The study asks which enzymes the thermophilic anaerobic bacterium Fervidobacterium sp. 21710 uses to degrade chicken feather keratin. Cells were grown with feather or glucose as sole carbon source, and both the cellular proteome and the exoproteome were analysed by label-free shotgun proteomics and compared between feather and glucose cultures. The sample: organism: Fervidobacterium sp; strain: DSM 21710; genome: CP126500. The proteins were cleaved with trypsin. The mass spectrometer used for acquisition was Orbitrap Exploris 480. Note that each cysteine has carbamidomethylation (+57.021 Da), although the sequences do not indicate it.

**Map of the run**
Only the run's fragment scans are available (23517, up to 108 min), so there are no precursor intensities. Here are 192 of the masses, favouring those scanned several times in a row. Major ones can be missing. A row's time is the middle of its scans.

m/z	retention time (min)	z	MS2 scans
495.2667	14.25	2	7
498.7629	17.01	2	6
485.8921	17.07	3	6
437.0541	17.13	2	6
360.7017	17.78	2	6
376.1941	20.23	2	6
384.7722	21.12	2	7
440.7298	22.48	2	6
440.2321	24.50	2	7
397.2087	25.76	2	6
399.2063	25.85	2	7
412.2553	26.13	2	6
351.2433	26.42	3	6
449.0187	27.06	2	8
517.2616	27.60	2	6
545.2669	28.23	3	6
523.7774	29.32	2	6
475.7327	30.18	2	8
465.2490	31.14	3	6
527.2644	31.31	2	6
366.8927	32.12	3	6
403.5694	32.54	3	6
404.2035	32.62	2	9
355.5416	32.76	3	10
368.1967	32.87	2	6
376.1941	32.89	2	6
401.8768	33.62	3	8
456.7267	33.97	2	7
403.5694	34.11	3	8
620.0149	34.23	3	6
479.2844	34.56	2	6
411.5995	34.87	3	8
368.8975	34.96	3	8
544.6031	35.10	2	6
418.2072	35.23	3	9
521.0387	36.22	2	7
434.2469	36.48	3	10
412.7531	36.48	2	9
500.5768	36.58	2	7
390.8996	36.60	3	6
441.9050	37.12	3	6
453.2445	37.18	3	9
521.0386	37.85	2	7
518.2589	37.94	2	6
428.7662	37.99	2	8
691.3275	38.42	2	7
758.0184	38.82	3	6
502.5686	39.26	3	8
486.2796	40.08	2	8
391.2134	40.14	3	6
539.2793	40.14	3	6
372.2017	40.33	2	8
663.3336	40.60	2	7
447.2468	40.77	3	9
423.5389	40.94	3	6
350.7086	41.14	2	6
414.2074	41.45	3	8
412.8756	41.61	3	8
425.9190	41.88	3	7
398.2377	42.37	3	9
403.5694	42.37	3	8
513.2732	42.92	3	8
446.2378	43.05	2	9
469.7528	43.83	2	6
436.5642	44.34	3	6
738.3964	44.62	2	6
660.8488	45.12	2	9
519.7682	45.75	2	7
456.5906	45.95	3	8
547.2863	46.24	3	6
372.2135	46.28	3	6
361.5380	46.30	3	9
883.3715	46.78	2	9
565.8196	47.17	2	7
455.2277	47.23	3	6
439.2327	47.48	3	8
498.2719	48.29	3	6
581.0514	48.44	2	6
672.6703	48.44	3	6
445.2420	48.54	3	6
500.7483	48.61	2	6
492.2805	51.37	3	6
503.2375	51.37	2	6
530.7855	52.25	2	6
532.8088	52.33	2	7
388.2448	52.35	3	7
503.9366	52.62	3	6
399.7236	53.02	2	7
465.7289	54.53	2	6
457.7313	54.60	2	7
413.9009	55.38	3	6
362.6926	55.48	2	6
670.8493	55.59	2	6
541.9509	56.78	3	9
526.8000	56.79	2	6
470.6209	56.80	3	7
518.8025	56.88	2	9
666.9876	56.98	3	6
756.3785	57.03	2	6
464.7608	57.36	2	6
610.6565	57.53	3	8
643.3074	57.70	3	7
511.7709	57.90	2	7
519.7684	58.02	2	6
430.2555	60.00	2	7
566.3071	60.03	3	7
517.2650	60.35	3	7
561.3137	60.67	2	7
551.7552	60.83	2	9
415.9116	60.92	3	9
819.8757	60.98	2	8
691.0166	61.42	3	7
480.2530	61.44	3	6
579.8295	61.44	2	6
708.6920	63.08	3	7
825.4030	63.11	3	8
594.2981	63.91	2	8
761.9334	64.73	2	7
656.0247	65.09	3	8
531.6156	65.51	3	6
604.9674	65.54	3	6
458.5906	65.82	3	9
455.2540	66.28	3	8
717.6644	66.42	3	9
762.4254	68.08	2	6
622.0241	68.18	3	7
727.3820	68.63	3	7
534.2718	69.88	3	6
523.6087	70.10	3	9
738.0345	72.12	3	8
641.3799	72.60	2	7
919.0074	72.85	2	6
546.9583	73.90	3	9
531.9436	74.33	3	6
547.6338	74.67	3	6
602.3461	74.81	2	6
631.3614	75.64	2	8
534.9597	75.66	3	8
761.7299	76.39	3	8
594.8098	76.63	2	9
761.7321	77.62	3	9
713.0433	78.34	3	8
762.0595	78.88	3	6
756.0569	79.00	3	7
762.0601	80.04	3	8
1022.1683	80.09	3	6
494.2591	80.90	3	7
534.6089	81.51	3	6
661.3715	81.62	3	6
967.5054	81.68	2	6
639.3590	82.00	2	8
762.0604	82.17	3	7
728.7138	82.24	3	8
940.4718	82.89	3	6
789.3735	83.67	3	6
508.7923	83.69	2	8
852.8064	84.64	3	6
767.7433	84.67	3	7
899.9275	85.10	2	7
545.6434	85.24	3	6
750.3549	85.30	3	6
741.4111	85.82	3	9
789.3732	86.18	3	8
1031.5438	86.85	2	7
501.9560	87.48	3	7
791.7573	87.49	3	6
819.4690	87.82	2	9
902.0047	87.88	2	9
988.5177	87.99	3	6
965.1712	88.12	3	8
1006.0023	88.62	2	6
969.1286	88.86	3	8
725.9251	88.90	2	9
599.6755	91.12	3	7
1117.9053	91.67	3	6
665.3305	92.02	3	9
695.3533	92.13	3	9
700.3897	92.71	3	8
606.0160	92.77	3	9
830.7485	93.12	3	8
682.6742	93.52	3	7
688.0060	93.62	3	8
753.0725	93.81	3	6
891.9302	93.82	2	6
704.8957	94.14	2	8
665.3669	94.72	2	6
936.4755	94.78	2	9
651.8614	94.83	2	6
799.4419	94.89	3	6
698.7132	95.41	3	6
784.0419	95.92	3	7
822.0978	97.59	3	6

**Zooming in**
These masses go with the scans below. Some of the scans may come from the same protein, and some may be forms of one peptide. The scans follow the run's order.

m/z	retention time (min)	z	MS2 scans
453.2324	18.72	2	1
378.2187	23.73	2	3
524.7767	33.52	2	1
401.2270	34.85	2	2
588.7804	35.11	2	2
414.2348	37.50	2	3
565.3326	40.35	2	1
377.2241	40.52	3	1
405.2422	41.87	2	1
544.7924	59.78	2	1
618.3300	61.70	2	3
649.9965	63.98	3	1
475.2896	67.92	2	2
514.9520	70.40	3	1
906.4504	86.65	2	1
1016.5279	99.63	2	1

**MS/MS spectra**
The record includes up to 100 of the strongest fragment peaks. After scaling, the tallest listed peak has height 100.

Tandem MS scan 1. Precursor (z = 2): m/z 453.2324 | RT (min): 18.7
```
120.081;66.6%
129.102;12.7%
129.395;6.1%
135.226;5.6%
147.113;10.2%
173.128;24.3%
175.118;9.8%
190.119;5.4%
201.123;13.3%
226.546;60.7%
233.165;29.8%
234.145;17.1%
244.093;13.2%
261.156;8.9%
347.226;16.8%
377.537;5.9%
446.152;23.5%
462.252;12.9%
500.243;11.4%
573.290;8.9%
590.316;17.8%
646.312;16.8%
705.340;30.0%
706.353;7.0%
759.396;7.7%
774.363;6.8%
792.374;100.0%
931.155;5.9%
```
Labelled peaks: 147.113 = y1, 234.145 = y2, 347.226 = y3, 462.252 = y4, 590.316 = y5, 705.340 = y6, 792.374 = y7, 201.123 = b2, 129.102 = y1-H2O, 573.290 = y5-NH3, 774.363 = y7-H2O, 173.128 = a2, 244.093 = int DQ, 446.152 = int SDQD
Best match: ISDQDLSK
Confidence: almost certain, 99%
Lower-ranked matches: none in contention
Protein: Acyl carrier protein (acpP, A0A7V4NDF2, Fervidobacterium pennivorans)

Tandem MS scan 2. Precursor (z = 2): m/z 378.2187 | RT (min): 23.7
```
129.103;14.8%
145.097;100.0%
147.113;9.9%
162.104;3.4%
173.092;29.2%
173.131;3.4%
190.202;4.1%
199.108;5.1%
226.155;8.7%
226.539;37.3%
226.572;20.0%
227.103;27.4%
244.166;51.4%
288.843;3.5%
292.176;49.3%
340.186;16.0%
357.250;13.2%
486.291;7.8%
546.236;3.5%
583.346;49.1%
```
Labelled peaks: 147.113 = y1, 244.166 = y2, 357.250 = y3, 486.291 = y4, 583.346 = y5, 292.176 = y5²⁺, 173.092 = b2, 129.103 = y1-H2O, 226.155 = y2-H2O, 145.097 = a2, 199.108 = int PE-CO, 227.103 = int PE, 340.186 = int PEL
Best match: TAPELPK
Confidence: almost certain, 98%
Lower-ranked matches: none in contention
Protein: a variant or close relative of DegV family protein (ENT78_06810, A0A7V4KDT4, Fervidobacterium pennivorans)

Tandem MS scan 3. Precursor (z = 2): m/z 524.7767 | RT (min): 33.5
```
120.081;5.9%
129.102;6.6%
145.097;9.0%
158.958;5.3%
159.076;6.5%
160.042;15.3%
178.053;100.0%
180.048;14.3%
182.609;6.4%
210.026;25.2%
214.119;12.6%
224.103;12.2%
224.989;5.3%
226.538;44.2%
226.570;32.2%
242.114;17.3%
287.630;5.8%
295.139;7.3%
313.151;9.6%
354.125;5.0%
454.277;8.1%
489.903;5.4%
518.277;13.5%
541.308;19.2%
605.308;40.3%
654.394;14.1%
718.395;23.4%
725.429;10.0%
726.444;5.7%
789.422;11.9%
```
Labelled peaks: 518.277 = y4, 605.308 = y5, 718.395 = y6, 789.422 = y7, 159.076 = b2, 454.277 = y4-CH4SO, 541.308 = y5-CH4SO, 654.394 = y6-CH4SO, 725.429 = y7-CH4SO, 242.114 = b3-H2O, 313.151 = b4-H2O
Best match: ASTAISPM[Oxidation]VR
Confidence: almost certain, 99%
Lower-ranked matches: none in contention
Protein: DegV family protein (ENT78_06810, A0A7V4KDT4, Fervidobacterium pennivorans)

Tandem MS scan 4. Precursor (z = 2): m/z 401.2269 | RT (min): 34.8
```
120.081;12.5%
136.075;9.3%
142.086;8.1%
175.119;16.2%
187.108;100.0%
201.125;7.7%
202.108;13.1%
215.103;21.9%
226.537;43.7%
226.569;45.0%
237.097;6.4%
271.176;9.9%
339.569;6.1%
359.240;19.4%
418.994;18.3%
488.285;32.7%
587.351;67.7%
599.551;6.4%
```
Labelled peaks: 175.119 = y1, 359.240 = y3, 488.285 = y4, 587.351 = y5, 215.103 = b2, 271.176 = y2-NH3, 187.108 = a2
Best match: DVVEAIR
Confidence: highly likely, 95%
Lower-ranked matches: none in contention
Protein: Acyl carrier protein (acpP, A0A7V4NDF2, Fervidobacterium pennivorans)

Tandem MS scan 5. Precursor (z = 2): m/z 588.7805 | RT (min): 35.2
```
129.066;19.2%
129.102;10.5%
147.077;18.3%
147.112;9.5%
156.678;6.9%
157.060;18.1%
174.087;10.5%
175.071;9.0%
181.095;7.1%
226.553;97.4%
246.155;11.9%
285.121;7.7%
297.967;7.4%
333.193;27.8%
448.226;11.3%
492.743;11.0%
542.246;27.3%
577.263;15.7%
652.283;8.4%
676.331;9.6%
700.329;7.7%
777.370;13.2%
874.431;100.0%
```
Labelled peaks: 147.112 = y1, 333.193 = y2, 577.263 = y4, 676.331 = y5, 777.370 = y6, 874.431 = y7, 175.071 = b2, 129.102 = y1-H2O, 492.743 = y8-H2O²⁺, 157.060 = b2-H2O, 285.121 = b3-H2O, 147.077 = a2, 542.246 = int PTVED
Best match: SSQPTVEDWK
Confidence: almost certain, 99%
Lower-ranked matches: none in contention
Protein: DegV family protein (ENT78_06810, A0A7V4KDT4, Fervidobacterium pennivorans)

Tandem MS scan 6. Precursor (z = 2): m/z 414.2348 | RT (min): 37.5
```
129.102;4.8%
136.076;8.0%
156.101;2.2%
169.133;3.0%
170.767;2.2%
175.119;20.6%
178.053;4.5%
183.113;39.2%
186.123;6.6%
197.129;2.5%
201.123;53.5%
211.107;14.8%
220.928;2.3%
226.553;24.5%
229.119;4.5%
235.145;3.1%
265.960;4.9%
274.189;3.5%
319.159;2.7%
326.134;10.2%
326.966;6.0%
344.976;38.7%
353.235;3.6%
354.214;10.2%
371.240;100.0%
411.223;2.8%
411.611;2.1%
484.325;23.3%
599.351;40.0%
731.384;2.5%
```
Labelled peaks: 175.119 = y1, 274.189 = y2, 371.240 = y3, 484.325 = y4, 599.351 = y5, 229.119 = b2, 354.214 = y3-NH3, 211.107 = b2-H2O, 326.134 = b3-H2O, 201.123 = a2, 169.133 = int PV-CO, 197.129 = int PV
Best match: EVDIPVR
Confidence: almost certain, 99%
Lower-ranked matches: none in contention
Protein: DegV family protein (ENT78_06810, A0A7V4KDT4, Fervidobacterium pennivorans) (or a close relative)

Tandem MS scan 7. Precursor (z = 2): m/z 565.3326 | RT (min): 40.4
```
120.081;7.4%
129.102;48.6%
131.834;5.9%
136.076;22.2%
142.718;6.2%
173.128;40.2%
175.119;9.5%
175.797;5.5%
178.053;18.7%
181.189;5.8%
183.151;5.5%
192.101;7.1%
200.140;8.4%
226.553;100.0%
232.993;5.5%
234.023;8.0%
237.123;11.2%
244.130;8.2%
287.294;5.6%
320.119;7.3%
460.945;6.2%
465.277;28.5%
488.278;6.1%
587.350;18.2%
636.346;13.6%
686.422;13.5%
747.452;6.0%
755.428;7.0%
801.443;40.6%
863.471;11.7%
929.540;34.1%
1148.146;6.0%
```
Relative to scan 4, this peptide measures about 328.21 Da heavier. The peaks in common include scan 4's y1, y4 and y5.
Labelled peaks: 175.119 = y1, 488.278 = y4, 587.350 = y5, 686.422 = y6, 801.443 = y7, 929.540 = y8, 465.277 = y8²⁺, 173.128 = a2
Best match: TVKDVVEAIR
Confidence: almost certain, 99%
Lower-ranked matches: none in contention
Protein: Acyl carrier protein (acpP, A0A7V4NDF2, Fervidobacterium pennivorans)

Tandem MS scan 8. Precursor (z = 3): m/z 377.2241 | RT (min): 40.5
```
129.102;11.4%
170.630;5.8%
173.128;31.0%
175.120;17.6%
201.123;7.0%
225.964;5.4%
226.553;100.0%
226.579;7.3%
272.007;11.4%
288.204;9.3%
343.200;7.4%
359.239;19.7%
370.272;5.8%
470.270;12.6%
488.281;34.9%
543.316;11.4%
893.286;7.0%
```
Against scan 4, the neutral mass is about 328.21 Da heavier. Recurring here: scan 4's y1, y3 and y4. Shifted by that mass: scan 4's b2 to 543.316 (b5 here).
Labelled peaks: 175.120 = y1, 288.204 = y2, 359.239 = y3, 488.281 = y4, 201.123 = b2, 543.316 = b5, 470.270 = y4-H2O, 173.128 = a2, 343.200 = int VKD
Best match: TVKDVVEAIR
Confidence: almost certain, 99%
Lower-ranked matches: none in contention
Protein: Acyl carrier protein (acpP, A0A7V4NDF2, Fervidobacterium pennivorans)

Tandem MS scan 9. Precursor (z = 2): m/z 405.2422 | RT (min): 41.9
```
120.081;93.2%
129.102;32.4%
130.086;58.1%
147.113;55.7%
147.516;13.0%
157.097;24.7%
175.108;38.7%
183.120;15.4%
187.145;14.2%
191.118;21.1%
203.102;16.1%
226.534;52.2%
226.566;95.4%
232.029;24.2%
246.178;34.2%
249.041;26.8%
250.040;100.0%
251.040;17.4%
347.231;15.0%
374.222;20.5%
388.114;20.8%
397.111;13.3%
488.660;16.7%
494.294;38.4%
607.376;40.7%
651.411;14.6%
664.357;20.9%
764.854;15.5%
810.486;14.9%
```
Labelled peaks: 147.113 = y1, 246.178 = y2, 347.231 = y3, 494.294 = y4, 607.376 = y5, 203.102 = b2, 129.102 = y1-H2O, 130.086 = y1-NH3, 175.108 = a2, 120.081 = imm. F
Best match: TTIFTVK
Confidence: almost certain, 99%
Lower-ranked matches: none in contention
Protein: Endoribonuclease L-PSP (JM64_01200, A0A172T1R2, Fervidobacterium pennivorans)

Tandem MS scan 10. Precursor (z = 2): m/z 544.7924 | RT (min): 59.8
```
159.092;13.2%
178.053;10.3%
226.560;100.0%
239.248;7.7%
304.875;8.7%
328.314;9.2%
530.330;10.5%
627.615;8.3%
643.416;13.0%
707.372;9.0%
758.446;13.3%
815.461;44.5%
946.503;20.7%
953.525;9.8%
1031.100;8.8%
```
Labelled peaks: 530.330 = y4, 643.416 = y5, 758.446 = y6, 815.461 = y7, 946.503 = y8
Best match: AAMGDILIER
Confidence: almost certain, 99%
Lower-ranked matches: none in contention
Protein: Uncharacterized protein (ENU12_07105, A0A7V4FHL7, Fervidobacterium pennivorans)

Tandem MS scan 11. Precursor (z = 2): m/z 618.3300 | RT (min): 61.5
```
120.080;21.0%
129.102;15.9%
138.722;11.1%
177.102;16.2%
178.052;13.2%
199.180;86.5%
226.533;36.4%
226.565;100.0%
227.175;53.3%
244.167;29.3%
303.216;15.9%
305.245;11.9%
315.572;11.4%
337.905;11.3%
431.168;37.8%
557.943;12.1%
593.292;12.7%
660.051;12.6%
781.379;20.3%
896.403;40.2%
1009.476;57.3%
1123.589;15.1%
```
Labelled peaks: 244.167 = y2, 593.292 = y5, 781.379 = y7, 896.403 = y8, 1009.476 = y9, 227.175 = b2, 129.102 = y1-H2O, 199.180 = a2, 120.080 = imm. F
Best match: ILIDSTSDFPK
Confidence: highly likely, 85%
Lower-ranked matches: ILLDSTSDFPK [less likely, 15%]
The sequence fits with Ile and with Leu.
Protein: DegV family protein (ENT78_06810, A0A7V4KDT4, Fervidobacterium pennivorans)

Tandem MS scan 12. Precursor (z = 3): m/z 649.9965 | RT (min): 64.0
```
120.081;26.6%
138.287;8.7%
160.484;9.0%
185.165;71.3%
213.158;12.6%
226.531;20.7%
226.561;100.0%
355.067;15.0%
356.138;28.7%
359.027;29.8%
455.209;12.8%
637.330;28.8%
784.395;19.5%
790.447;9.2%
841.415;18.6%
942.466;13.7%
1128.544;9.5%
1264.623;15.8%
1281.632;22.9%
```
Labelled peaks: 637.330 = y5, 784.395 = y6, 841.415 = y7, 942.466 = y8, 1281.632 = y12, 213.158 = b2, 185.165 = a2, 356.138 = int SMH, 455.209 = int SMHV, 120.081 = imm. F
Best match: VISMHVGPGQTGFGIERY
Confidence: highly likely, 90%
Lower-ranked matches: none in contention
Protein: DegV family protein (ENT78_06810, A0A7V4KDT4, Fervidobacterium pennivorans)

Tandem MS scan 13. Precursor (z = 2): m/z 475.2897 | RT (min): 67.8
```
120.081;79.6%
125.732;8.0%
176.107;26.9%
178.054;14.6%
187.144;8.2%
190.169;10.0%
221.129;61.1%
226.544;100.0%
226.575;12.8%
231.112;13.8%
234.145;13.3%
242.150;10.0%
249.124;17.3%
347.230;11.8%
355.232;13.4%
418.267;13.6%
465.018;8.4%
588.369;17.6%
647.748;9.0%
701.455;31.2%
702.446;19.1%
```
Labelled peaks: 234.145 = y2, 347.230 = y3, 418.267 = y4, 588.369 = y6, 701.455 = y7, 249.124 = b2, 231.112 = b2-H2O, 221.129 = a2, 242.150 = int GIA, 355.232 = int LGIA, 120.081 = imm. F
Best match: FTLGIAISK
Confidence: almost certain, 99%
Lower-ranked matches: none in contention
Protein: DUF3187 family protein (JM64_00315, A0A172T0W5, Fervidobacterium pennivorans)

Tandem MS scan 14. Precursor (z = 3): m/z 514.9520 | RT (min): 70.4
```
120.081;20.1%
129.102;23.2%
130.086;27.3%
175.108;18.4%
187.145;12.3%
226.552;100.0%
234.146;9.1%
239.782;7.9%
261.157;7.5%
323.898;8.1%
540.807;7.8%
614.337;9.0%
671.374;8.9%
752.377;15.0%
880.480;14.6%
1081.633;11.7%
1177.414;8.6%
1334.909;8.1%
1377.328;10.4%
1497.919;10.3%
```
Labelled peaks: 234.146 = y2, 880.480 = y7, 540.807 = y9²⁺, 614.337 = y10²⁺, 129.102 = y1-H2O, 130.086 = y1-NH3, 175.108 = a2, 120.081 = imm. F
Best match: TTIFTVKLEEFSK
Confidence: highly likely, 90%
Lower-ranked matches: none in contention
Protein: Endoribonuclease L-PSP (JM64_01200, A0A172T1R2, Fervidobacterium pennivorans)

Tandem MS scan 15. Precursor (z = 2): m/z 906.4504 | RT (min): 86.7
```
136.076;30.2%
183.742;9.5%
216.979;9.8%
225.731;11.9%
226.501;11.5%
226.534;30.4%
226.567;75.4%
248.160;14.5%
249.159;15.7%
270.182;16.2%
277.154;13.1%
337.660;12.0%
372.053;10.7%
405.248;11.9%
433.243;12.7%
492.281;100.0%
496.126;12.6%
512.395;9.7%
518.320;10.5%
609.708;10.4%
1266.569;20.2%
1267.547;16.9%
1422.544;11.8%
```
Labelled peaks: 248.160 = y2, 492.281 = y4, 1266.569 = y11, 270.182 = b3, 433.243 = b4, 405.248 = a4, 249.159 = int IY-CO, 277.154 = int IY, 136.076 = imm. Y
Best match: VGIYIDDEGNMIPFTK
Confidence: highly likely, 90%
Lower-ranked matches: none in contention
Protein: DegV family protein (ENT78_06810, A0A7V4KDT4, Fervidobacterium pennivorans)

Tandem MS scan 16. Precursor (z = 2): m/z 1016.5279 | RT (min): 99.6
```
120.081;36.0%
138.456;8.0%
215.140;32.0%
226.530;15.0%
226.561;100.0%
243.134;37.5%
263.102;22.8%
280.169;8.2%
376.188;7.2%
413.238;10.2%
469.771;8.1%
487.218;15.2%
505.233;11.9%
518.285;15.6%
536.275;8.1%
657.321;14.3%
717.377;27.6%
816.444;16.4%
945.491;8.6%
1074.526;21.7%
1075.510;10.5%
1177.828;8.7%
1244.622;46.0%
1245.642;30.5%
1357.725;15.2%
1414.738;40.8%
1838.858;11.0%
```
Labelled peaks: 518.285 = y4, 717.377 = y6, 816.444 = y7, 945.491 = y8, 1074.526 = y9, 1244.622 = y11, 1357.725 = y12, 1414.738 = y13, 243.134 = b2, 505.233 = b4, 487.218 = b4-H2O, 657.321 = b6-H2O, 215.140 = a2, 263.102 = int FD, 376.188 = int LFD, 413.238 = int LGLE, 120.081 = imm. F
Best match: ELFDLGLGLEEVAQELEK
Confidence: almost certain, 99%
Lower-ranked matches: none in contention
Protein: DegV family protein (ENT78_06810, A0A7V4KDT4, Fervidobacterium pennivorans)

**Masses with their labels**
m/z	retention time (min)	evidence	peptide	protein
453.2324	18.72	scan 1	ISDQDLSK	acpP
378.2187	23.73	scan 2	TAPELPK	a variant or close relative of DegV family protein (A0A7V4KDT4)
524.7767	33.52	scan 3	ASTAISPM[Oxidation]VR	DegV family protein (A0A7V4KDT4)
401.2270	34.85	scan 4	DVVEAIR	acpP
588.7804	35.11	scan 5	SSQPTVEDWK	DegV family protein (A0A7V4KDT4)
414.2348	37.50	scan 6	EVDIPVR	DegV family protein (A0A7V4KDT4) (or a close relative)
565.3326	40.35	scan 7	TVKDVVEAIR	acpP
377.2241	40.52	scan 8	TVKDVVEAIR	acpP
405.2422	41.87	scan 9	TTIFTVK	Endoribonuclease L-PSP (A0A172T1R2)
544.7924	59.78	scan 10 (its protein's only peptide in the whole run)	AAMGDILIER	Uncharacterized protein (A0A7V4FHL7) (rests on one peptide)
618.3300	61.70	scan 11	ILIDSTSDFPK	DegV family protein (A0A7V4KDT4)
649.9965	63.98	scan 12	VISMHVGPGQTGFGIERY	DegV family protein (A0A7V4KDT4)
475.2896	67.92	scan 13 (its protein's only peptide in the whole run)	FTLGIAISK	DUF3187 family protein (A0A172T0W5) (rests on one peptide)
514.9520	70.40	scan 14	TTIFTVKLEEFSK	Endoribonuclease L-PSP (A0A172T1R2)
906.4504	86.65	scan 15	VGIYIDDEGNMIPFTK	DegV family protein (A0A7V4KDT4)
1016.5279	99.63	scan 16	ELFDLGLGLEEVAQELEK	DegV family protein (A0A7V4KDT4)

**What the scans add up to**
- Scans 1, 4, 7 and 8: 3 peptides of Acyl carrier protein (acpP, A0A7V4NDF2, Fervidobacterium pennivorans). These scans cover residues 54-61 and 64-73 of its 76 residues.
- Scans 2, 3, 5, 6, 11, 12, 15 and 16: 8 peptides of DegV family protein (ENT78_06810, A0A7V4KDT4, Fervidobacterium pennivorans) or of its close relatives.
- Scans 9 and 14: 2 peptides of Endoribonuclease L-PSP (JM64_01200, A0A172T1R2, Fervidobacterium pennivorans). These scans cover residues 74-86 of its 127 residues.